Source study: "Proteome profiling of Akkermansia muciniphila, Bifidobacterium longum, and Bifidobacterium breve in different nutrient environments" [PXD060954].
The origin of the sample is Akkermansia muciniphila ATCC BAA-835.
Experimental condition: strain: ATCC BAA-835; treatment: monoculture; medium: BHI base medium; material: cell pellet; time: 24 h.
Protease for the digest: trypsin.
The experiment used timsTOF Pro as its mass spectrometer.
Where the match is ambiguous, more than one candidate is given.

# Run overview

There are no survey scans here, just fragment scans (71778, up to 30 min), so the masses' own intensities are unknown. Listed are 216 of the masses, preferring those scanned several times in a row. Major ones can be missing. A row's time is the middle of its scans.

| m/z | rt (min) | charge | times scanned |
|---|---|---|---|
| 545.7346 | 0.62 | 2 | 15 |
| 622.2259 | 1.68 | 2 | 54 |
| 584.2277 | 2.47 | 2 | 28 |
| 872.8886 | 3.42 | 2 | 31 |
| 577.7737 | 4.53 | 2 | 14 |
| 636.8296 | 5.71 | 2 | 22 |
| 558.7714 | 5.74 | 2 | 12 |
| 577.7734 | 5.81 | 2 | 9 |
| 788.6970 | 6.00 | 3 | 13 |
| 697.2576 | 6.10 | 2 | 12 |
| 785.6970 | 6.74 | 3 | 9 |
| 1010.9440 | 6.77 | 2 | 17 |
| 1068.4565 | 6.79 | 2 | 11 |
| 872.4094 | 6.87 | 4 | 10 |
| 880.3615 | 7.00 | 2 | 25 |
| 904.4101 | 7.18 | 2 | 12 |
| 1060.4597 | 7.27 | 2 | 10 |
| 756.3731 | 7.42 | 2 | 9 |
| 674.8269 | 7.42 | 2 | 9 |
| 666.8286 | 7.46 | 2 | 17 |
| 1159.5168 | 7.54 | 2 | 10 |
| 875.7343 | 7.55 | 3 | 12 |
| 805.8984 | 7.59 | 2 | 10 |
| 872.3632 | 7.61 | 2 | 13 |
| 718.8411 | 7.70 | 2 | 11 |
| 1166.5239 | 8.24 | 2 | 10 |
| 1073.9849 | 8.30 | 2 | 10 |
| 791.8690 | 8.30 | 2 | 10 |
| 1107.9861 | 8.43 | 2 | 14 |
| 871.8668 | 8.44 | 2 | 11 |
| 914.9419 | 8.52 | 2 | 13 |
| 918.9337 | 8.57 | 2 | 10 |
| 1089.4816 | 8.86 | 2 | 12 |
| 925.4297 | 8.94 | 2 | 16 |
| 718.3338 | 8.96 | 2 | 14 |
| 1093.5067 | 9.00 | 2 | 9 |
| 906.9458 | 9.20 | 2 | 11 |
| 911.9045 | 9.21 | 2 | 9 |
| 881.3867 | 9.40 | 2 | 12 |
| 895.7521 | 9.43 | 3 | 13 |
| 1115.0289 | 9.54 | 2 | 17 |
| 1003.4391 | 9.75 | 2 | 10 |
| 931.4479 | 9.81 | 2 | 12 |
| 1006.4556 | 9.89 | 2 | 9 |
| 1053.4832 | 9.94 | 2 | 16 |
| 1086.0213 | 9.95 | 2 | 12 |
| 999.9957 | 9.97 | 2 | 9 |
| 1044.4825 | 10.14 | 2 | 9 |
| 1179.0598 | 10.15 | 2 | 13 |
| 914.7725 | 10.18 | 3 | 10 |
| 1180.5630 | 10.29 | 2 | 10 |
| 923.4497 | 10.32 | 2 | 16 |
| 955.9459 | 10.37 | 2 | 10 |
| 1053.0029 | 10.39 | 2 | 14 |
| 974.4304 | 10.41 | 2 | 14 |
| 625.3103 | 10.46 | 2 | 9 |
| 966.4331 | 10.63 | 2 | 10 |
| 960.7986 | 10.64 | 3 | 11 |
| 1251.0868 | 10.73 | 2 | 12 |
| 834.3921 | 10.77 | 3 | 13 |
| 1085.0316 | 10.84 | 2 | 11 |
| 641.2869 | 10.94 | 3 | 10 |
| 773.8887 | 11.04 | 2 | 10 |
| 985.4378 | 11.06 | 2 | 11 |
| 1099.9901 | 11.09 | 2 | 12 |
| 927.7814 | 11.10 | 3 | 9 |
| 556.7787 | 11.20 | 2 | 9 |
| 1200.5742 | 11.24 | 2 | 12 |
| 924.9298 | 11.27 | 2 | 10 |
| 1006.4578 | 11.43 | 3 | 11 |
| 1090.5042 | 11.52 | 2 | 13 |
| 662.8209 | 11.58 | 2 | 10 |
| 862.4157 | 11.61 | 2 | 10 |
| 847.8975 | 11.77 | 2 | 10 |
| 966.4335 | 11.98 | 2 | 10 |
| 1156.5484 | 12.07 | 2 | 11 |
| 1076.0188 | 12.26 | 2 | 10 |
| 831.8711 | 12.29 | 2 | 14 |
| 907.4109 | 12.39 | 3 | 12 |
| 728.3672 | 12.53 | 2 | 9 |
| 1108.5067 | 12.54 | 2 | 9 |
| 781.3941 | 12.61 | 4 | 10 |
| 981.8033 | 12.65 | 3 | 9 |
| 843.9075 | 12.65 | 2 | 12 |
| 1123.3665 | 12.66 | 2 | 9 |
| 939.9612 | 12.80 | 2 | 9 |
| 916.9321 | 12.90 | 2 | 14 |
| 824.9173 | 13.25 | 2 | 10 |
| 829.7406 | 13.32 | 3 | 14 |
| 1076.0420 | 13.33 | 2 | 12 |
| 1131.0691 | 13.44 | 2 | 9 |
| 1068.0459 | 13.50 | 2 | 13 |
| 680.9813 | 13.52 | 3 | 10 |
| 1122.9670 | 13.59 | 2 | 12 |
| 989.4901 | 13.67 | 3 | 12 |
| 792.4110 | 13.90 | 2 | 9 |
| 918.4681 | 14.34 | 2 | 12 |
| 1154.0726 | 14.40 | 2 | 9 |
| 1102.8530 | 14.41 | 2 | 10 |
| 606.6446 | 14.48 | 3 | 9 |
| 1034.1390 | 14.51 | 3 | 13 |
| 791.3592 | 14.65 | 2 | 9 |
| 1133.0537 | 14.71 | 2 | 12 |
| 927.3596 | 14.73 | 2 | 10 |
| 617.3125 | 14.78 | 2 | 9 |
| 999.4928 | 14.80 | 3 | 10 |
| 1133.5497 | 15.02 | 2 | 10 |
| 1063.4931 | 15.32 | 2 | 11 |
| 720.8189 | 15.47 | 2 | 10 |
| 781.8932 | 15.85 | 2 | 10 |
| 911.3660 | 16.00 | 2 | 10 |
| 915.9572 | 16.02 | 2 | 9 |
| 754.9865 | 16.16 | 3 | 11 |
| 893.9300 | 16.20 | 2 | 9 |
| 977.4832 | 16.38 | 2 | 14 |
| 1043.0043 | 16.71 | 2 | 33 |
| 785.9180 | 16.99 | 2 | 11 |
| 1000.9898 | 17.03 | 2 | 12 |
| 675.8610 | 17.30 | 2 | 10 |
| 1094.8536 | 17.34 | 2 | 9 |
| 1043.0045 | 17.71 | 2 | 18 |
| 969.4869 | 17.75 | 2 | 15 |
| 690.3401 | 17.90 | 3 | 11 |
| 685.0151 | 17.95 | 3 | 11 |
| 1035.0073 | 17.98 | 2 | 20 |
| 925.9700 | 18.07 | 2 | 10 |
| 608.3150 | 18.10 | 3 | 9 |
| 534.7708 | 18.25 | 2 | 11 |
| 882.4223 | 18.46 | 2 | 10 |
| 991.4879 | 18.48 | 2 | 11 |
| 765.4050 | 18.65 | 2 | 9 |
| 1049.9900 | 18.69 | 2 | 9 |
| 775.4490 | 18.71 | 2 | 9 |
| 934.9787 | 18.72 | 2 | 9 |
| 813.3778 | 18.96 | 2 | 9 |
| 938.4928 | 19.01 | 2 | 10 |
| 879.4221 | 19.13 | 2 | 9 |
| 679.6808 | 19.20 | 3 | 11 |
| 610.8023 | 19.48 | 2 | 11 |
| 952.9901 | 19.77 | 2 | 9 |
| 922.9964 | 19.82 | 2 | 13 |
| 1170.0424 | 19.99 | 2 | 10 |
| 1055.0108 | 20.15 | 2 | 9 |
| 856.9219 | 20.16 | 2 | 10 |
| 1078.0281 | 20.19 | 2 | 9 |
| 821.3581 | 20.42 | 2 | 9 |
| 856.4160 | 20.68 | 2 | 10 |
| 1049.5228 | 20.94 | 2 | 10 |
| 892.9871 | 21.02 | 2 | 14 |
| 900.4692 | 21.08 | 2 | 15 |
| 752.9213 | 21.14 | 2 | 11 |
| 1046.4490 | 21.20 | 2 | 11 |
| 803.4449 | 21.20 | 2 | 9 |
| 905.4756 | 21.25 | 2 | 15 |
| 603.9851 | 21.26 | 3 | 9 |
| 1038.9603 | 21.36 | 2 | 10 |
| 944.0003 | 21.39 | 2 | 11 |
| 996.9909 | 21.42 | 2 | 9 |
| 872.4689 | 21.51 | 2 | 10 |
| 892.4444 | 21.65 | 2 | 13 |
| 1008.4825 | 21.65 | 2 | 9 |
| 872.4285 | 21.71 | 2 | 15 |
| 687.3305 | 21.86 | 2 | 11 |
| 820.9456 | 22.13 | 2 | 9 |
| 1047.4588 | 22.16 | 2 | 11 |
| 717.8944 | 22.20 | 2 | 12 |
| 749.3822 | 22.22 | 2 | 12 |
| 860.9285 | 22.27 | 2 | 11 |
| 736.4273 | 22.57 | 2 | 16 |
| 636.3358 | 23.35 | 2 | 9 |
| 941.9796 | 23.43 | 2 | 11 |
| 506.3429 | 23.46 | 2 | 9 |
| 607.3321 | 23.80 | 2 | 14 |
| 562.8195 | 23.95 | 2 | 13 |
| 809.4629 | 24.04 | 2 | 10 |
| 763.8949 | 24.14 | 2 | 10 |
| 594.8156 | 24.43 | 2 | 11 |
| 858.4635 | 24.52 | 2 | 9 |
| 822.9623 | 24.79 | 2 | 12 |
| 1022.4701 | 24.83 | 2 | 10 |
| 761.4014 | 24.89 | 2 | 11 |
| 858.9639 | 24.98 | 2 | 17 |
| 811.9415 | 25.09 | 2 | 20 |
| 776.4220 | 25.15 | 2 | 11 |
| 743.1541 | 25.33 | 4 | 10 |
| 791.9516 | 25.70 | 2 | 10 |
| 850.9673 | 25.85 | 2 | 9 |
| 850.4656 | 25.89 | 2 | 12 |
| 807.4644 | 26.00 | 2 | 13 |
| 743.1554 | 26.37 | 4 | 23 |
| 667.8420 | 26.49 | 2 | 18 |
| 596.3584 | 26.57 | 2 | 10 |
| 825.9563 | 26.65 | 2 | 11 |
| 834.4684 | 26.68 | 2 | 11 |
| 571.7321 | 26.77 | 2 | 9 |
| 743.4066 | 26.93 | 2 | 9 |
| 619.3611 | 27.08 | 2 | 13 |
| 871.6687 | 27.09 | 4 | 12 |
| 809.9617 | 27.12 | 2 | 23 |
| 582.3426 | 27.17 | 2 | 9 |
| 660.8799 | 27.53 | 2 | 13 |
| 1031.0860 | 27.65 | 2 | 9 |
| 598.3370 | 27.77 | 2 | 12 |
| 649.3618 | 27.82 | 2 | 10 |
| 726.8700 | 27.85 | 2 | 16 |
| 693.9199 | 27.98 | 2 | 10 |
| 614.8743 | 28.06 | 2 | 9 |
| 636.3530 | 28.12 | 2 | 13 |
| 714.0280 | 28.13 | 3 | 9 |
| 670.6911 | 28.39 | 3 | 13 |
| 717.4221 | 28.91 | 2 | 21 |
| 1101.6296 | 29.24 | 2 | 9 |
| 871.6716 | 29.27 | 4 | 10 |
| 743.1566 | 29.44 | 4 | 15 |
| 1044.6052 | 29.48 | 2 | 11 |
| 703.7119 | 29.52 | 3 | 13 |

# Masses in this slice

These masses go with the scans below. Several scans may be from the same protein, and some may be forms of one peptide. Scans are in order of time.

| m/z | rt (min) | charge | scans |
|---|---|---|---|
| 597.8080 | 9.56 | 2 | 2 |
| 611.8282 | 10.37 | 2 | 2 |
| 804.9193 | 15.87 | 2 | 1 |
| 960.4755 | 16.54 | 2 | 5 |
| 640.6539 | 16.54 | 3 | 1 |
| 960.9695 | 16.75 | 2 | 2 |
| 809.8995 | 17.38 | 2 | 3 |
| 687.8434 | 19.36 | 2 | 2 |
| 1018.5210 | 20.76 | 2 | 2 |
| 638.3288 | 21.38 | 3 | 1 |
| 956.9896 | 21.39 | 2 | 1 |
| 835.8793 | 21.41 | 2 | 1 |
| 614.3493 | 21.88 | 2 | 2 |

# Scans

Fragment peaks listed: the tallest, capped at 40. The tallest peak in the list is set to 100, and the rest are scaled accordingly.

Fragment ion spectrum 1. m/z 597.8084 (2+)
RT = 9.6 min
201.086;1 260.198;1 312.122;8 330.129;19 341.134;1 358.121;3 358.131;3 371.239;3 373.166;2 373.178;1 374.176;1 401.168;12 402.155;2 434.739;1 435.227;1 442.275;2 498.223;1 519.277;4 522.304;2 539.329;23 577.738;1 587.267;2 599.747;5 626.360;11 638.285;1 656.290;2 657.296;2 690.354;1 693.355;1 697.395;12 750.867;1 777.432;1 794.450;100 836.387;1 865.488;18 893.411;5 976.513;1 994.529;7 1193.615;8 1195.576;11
Fragment matches:
201.086  b2
312.122  b3-18
330.129  b3
371.239  y3
401.168  b4
442.275  y4
498.223  b5
522.304  y5-17
539.329  y5
626.360  y6
638.285  b7-18
656.290  b7
697.395  y7
777.432  y8-17
794.450  y8
865.488  y9
976.513  y10-18
994.529  y10
Peptide call: AEEAPASPAPVR
Match confidence: confident, 99%
Source protein: PUA domain containing protein (Amuc_1818, B2UN25)

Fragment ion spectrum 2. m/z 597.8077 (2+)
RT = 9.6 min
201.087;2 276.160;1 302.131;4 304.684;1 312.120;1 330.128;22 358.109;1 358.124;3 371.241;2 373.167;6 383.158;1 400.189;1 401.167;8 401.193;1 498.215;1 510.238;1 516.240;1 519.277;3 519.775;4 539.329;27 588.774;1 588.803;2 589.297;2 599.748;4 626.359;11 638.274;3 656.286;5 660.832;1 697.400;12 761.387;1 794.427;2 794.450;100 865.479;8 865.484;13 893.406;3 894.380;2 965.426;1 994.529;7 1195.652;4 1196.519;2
The same precursor as scan 1 and at about the same time. The peaks in common include that scan's b7, y3, y5, y6, y7, y8, y9 and y10.
Fragment matches:
201.087  b2
302.131  a3
304.684  y6-18^2+
312.120  b3-18
330.128  b3
371.241  y3
383.158  b4-18
401.167  b4
498.215  b5
539.329  y5
588.803  prec-18^2+
589.297  prec-17^2+
626.359  y6
638.274  b7-18
656.286  b7
697.400  y7
794.450  y8
865.484  y9
994.529  y10
Peptide call: AEEAPASPAPVR
Match confidence: confident, 99%
Source protein: PUA domain containing protein (Amuc_1818, B2UN25)

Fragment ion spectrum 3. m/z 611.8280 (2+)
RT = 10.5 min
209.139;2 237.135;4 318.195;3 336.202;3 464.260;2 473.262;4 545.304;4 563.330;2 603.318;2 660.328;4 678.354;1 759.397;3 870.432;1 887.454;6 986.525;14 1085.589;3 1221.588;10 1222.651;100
Fragment matches:
209.139  a2
237.135  b2
318.195  b3-18
336.202  b3
464.260  b4
545.304  y5
563.330  b5
603.318  prec-17^2+
660.328  y6
678.354  b6
759.397  y7
870.432  y8-17
887.454  y8
986.525  y9
1085.589  y10
1222.651  prec
Peptide call: HVVQVDEGIAR
Match confidence: confident, 99%
Source protein: PUA domain containing protein (Amuc_1818, B2UN25)

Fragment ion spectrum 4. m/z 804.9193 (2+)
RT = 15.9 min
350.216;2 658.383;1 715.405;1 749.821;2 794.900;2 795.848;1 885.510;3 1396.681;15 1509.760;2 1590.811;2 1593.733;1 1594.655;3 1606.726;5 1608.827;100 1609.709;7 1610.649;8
Fragment matches:
350.216  b3
658.383  y6
715.405  y7
885.510  y9
1396.681  y14
1509.760  y15
1608.827  prec
Peptide call: VLHGDSDGLGGLVVDR
Match confidence: fairly confident, 90%
Source protein: PUA domain containing protein (Amuc_1818, B2UN25)

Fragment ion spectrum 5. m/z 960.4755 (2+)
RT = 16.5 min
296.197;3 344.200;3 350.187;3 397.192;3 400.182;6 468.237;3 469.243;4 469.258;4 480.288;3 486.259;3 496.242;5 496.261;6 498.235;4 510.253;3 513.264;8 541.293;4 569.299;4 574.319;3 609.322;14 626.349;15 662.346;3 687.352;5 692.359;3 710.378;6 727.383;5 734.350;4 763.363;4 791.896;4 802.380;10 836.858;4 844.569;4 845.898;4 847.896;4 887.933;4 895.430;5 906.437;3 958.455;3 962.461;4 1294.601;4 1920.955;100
Fragment matches:
400.182  int(VENG)
496.242  b5-17
513.264  b5
609.322  b6-17
626.349  b6
687.352  y6
802.380  y7
1294.601  y11
Peptide call: IVENGITYEVDFAQGHK
Match confidence: fairly confident, 90%
Source protein: PUA domain containing protein (Amuc_1818, B2UN25)

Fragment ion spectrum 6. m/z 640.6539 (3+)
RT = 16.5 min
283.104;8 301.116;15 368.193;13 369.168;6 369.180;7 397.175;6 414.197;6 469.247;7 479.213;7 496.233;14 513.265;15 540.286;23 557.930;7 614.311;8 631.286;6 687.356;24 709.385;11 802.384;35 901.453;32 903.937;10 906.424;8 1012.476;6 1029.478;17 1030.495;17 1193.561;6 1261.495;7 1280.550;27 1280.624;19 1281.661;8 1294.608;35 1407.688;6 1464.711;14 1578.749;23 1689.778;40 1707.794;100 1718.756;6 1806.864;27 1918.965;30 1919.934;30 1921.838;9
Same neutral mass as scan 5, in a different charge state and at about the same time. Recurring here: scan 5's b5, y6, y7 and y11.
Fragment matches:
283.104  int(ENG-18)
301.116  int(ENG)
414.197  int(ENGI)
469.247  y4
513.265  b5
540.286  y5
687.356  y6
709.385  b7-18
802.384  y7
901.453  y8
903.937  y16^2+
1012.476  y9-18
1030.495  y9
1193.561  y10
1294.608  y11
1407.688  y12
1464.711  y13
1578.749  y14
1689.778  y15-18
1707.794  y15
1806.864  y16
Peptide call: IVENGITYEVDFAQGHK
Match confidence: confident, 99%
Source protein: PUA domain containing protein (Amuc_1818, B2UN25)

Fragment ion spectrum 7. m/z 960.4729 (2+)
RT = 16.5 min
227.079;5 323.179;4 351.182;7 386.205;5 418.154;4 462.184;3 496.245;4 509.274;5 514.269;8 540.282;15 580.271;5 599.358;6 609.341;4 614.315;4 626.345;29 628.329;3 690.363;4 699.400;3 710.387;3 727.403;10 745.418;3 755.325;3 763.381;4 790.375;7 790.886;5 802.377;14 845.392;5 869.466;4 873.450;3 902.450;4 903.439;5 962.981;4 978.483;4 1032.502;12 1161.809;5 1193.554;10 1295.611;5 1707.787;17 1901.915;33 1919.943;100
The same neutral mass as scan 6, in a different charge state and at about the same time. Recurring here: scan 6's y5, y7, y10 and y15.
Fragment matches:
323.179  y3-18
496.245  b5-17
540.282  y5
626.345  b6
699.400  a7
727.403  b7
802.377  y7
845.392  y15-18^2+
1193.554  y10
1707.787  y15
1919.943  prec
Peptide call: IVENGITYEVDFAQGHK
Match confidence: fairly confident, 90%
Source protein: PUA domain containing protein (Amuc_1818, B2UN25)

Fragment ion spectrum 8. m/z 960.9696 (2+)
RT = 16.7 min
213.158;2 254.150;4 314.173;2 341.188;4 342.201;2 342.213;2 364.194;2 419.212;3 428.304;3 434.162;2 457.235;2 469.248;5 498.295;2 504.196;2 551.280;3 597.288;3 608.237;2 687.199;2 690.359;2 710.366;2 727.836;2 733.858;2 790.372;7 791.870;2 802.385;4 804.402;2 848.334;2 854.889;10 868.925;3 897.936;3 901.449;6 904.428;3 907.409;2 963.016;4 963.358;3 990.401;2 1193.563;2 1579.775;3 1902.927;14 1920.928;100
Against scan 6, the neutral mass is about 0.98 Da heavier. Recurring here: scan 6's y4, y7, y8 and y10. Moved by the same mass, divided by the ion's charge: scan 6's y16^2+ to 904.428.
Fragment matches:
213.158  b2
341.188  y3
342.201  b3
457.235  b4
469.248  y4
597.288  y10^2+
710.366  b7-18
790.372  y14^2+
802.385  y7
854.889  y15^2+
901.449  y8
904.428  y16^2+
1193.563  y10
1920.928  prec
Peptide call: IVEN[Deamidated]GITYEVDFAQGHK
Match confidence: confident, 98%
Source protein: PUA domain containing protein (Amuc_1818, B2UN25)

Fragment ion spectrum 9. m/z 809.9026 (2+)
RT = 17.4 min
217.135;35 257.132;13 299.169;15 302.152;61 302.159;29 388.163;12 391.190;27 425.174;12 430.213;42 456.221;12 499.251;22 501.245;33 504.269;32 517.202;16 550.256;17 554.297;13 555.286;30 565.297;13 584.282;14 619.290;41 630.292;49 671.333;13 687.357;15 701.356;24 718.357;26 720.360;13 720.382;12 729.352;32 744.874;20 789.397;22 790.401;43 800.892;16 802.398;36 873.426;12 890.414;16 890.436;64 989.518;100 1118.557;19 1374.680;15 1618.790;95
Fragment matches:
217.135  a2
299.169  int(LGGA)
302.152  b3
391.190  y3
430.213  b5
501.245  b6
504.269  y4
619.290  y5
630.292  b7
718.357  y6
729.352  b8
789.397  y7
800.892  prec-18^2+
873.426  y8-17
890.436  y8
989.518  y9
1118.557  y10
1374.680  y14
1618.790  prec
Peptide call: MLGGAAEVTAVDLDEK
Match confidence: confident, 99%
Source protein: PUA domain containing protein (Amuc_1818, B2UN25)

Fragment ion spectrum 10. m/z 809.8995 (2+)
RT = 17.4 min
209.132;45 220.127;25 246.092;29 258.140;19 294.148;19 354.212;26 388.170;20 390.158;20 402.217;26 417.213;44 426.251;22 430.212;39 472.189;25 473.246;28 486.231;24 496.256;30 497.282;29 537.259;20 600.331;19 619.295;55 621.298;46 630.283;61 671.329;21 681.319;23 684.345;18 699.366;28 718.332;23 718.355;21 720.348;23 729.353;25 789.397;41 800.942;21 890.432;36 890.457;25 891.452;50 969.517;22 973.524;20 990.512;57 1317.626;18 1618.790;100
Same precursor as scan 9 and at about the same time. Shared peaks include that scan's b5, b7, b8, y5, y6, y7 and y8.
Fragment matches:
258.140  y2-18
402.217  a5
430.212  b5
619.295  y5
630.283  b7
718.355  y6
729.353  b8
789.397  y7
890.457  y8
1618.790  prec
Peptide call: MLGGAAEVTAVDLDEK
Match confidence: fairly confident, 90%
Source protein: PUA domain containing protein (Amuc_1818, B2UN25)

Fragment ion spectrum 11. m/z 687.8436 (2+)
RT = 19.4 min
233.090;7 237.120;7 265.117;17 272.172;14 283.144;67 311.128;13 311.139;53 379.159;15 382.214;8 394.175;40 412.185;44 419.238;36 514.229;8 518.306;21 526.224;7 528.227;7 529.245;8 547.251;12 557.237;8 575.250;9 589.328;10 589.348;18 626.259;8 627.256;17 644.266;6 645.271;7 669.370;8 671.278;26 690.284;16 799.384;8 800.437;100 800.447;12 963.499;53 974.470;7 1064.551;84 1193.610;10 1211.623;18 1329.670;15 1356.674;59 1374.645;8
Fragment matches:
265.117  int(TY)
272.172  y2
283.144  a2
311.139  b2
379.159  int(TYN)
394.175  b3-18
412.185  b3
419.238  y3
518.306  y4
547.251  a4
557.237  b4-18
575.250  b4
589.348  y5
669.370  y6-17
671.278  b5-18
800.437  y7
963.499  y8
1064.551  y9
1193.610  y10-18
1211.623  y10
Peptide call: YFTYNPAVFPR
Match confidence: confident, 99%
Source protein: PUA domain containing protein (Amuc_1818, B2UN25)

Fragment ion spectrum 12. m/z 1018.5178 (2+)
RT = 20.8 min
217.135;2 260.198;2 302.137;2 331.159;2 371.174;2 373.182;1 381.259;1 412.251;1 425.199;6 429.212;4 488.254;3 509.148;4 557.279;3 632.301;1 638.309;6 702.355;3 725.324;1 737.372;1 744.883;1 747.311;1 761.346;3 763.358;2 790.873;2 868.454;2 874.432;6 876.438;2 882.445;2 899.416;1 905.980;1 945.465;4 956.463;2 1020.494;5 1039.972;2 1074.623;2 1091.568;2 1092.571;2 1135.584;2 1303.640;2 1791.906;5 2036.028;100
Fragment matches:
217.135  a2
331.159  int(GSVS)
371.174  b4-18
425.199  y3
488.254  b5
557.279  b6-18
632.301  b7
638.309  y5
737.372  y6
761.346  b8
874.432  b9
945.465  b10
1091.568  y10
1092.571  y10 iso1
1791.906  y18
2036.028  prec
Peptide call: MLGSVSGEIAPGSLVNVYDK
Match confidence: fairly confident, 90%
Source protein: PUA domain containing protein (Amuc_1818, B2UN25)

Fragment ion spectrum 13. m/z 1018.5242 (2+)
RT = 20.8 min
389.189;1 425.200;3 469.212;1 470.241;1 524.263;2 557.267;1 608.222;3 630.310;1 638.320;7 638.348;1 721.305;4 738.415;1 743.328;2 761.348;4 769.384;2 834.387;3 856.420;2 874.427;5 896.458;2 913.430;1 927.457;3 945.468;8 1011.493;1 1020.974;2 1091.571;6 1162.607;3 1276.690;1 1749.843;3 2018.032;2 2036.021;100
The same precursor as scan 12 and at about the same time. The peaks in common include scan 12's b8, b9, b10, y3, y5 and y10.
Fragment matches:
389.189  b4
425.200  y3
470.241  b5-18
524.263  y4
557.267  b6-18
638.320  y5
638.348  y12^2+
743.328  b8-18
761.348  b8
856.420  b9-18
874.427  b9
896.458  y18^2+
927.457  b10-18
945.468  b10
1091.571  y10
1162.607  y11
2036.021  prec
Peptide call: MLGSVSGEIAPGSLVNVYDK
Match confidence: fairly confident, 90%
Source protein: PUA domain containing protein (Amuc_1818, B2UN25)

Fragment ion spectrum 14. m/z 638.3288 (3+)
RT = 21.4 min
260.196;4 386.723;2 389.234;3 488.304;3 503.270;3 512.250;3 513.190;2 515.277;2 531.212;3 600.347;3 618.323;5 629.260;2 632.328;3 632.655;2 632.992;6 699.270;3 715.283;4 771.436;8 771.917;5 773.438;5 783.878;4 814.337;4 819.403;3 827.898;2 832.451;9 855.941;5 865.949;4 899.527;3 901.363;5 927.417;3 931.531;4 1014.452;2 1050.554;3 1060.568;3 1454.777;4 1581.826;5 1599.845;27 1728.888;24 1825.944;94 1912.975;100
Fragment matches:
260.196  y2
389.234  y3
488.304  y4
512.250  int(PWVE)
632.328  prec-18^3+
632.655  prec-17^3+
715.283  b7
771.436  y6
771.917  y12^2+
855.941  y14-18^2+
899.527  y7
901.363  b8
1014.452  b9
1581.826  y13-18
1599.845  y13
1728.888  y14
1825.944  y15
1912.975  prec
Peptide call: SPEGSEQWLKPWVELK
Match confidence: confident, 99%
Source protein: PUA domain containing protein (Amuc_1818, B2UN25)

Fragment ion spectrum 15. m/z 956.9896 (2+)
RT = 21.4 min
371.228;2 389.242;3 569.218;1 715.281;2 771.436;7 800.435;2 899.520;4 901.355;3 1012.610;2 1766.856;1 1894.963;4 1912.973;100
The same neutral mass as scan 14, at another charge and at about the same time. Shared peaks include scan 14's b7, b8, y3, y6 and y7.
Fragment matches:
371.228  y3-18
389.242  y3
569.218  b6-18
715.281  b7
771.436  y6
800.435  y13^2+
899.520  y7
901.355  b8
1012.610  y8
1766.856  b15
1912.973  prec
Peptide call: SPEGSEQWLKPWVELK
Match confidence: fairly confident, 90%
Source protein: PUA domain containing protein (Amuc_1818, B2UN25)

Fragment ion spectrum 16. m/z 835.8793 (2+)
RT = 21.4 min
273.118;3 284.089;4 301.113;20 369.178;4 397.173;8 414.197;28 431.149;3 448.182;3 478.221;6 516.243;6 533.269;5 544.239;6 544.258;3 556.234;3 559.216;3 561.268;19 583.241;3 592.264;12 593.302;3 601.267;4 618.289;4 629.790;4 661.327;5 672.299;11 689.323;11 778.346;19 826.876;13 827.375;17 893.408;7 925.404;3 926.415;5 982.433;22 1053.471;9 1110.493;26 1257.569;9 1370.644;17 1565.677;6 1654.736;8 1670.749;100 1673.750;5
Fragment matches:
273.118  a3
284.089  b3-17
301.113  b3
397.173  b4-17
414.197  b4
478.221  y4
533.269  a5
544.239  b5-17
561.268  b5
592.264  y5
601.267  b6-17
618.289  b6
661.327  a7
672.299  b7-17
689.323  b7
778.346  y6
826.876  prec-18^2+
827.375  prec-17^2+
893.408  b9
925.404  y7
982.433  y8
1053.471  y9
1110.493  y10
1257.569  y11
1370.644  y12
1670.749  prec
Peptide call: NGELFGAGFWNESSR
Match confidence: confident, 99%
Source protein: PUA domain containing protein (Amuc_1818, B2UN25)

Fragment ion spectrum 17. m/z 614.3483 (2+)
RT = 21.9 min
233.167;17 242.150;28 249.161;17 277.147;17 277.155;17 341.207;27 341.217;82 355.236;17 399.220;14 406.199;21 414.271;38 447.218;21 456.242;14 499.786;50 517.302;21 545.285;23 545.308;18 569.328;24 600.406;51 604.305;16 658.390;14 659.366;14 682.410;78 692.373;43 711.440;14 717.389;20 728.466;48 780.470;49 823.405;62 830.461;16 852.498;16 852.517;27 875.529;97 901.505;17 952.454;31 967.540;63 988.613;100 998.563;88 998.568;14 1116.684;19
Fragment matches:
233.167  a2
341.217  y3
399.220  int(DAVL)
447.218  b4
456.242  y4
569.328  y5
659.366  b6
682.410  y6
852.517  y8
967.540  y9
Peptide call: LFDAVLLDPPK
Match confidence: confident, 99%
Source protein: PUA domain containing protein (Amuc_1818, B2UN25)
Likely also present: LYEMFMGPLK, charge 2, m/z 614.81; its peaks: b2 277.155, y4 414.271, y5 545.308, y6 692.373, y8 952.454

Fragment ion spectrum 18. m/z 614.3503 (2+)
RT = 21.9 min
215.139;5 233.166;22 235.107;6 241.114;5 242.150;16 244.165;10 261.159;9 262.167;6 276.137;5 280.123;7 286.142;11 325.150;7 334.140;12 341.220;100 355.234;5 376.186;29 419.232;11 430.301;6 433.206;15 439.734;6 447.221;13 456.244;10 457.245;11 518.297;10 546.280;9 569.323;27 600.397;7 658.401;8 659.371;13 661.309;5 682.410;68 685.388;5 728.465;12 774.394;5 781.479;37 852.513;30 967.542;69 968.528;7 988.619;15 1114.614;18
The same precursor as scan 17 and at about the same time. The peaks in common include that scan's b4, b6, y3, y4, y5, y6, y8 and y9.
Fragment matches:
233.166  a2
244.165  y2
261.159  b2
334.140  int(FDA)
341.220  y3
376.186  b3
433.206  int(FDAV)
447.221  b4
456.244  y4
569.323  y5
659.371  b6
682.410  y6
781.479  y7
852.513  y8
967.542  y9
1114.614  y10
Peptide call: LFDAVLLDPPK
Match confidence: confident, 99%
Source protein: PUA domain containing protein (Amuc_1818, B2UN25)

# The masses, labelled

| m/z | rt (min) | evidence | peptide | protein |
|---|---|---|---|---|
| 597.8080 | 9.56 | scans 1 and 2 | AEEAPASPAPVR | PUA domain containing protein (B2UN25) |
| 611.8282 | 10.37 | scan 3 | HVVQVDEGIAR | PUA domain containing protein (B2UN25) |
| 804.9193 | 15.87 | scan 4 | VLHGDSDGLGGLVVDR | PUA domain containing protein (B2UN25) |
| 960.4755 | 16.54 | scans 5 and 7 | IVENGITYEVDFAQGHK | PUA domain containing protein (B2UN25) |
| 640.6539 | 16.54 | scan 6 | IVENGITYEVDFAQGHK | PUA domain containing protein (B2UN25) |
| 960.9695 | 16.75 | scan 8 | IVEN[Deamidated]GITYEVDFAQGHK | PUA domain containing protein (B2UN25) |
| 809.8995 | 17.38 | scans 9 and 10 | MLGGAAEVTAVDLDEK | PUA domain containing protein (B2UN25) |
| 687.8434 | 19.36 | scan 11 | YFTYNPAVFPR | PUA domain containing protein (B2UN25) |
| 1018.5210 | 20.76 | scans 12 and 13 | MLGSVSGEIAPGSLVNVYDK | PUA domain containing protein (B2UN25) |
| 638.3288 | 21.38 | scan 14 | SPEGSEQWLKPWVELK | PUA domain containing protein (B2UN25) |
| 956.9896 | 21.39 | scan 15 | SPEGSEQWLKPWVELK | PUA domain containing protein (B2UN25) |
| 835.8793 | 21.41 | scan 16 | NGELFGAGFWNESSR | PUA domain containing protein (B2UN25) |
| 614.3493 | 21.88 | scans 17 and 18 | LFDAVLLDPPK | PUA domain containing protein (B2UN25) |

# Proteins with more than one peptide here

- Scans 1, 2, 3, 4, 5, 6, 7, 8, 9, 10, 11, 12, 13, 14, 15, 16, 17 and 18: 10 peptides of PUA domain containing protein (Amuc_1818, B2UN25). These scans cover residues 39-100, 144-159, 193-203, 209-220, 224-240, 279-294 and 330-340 of its 433 residues.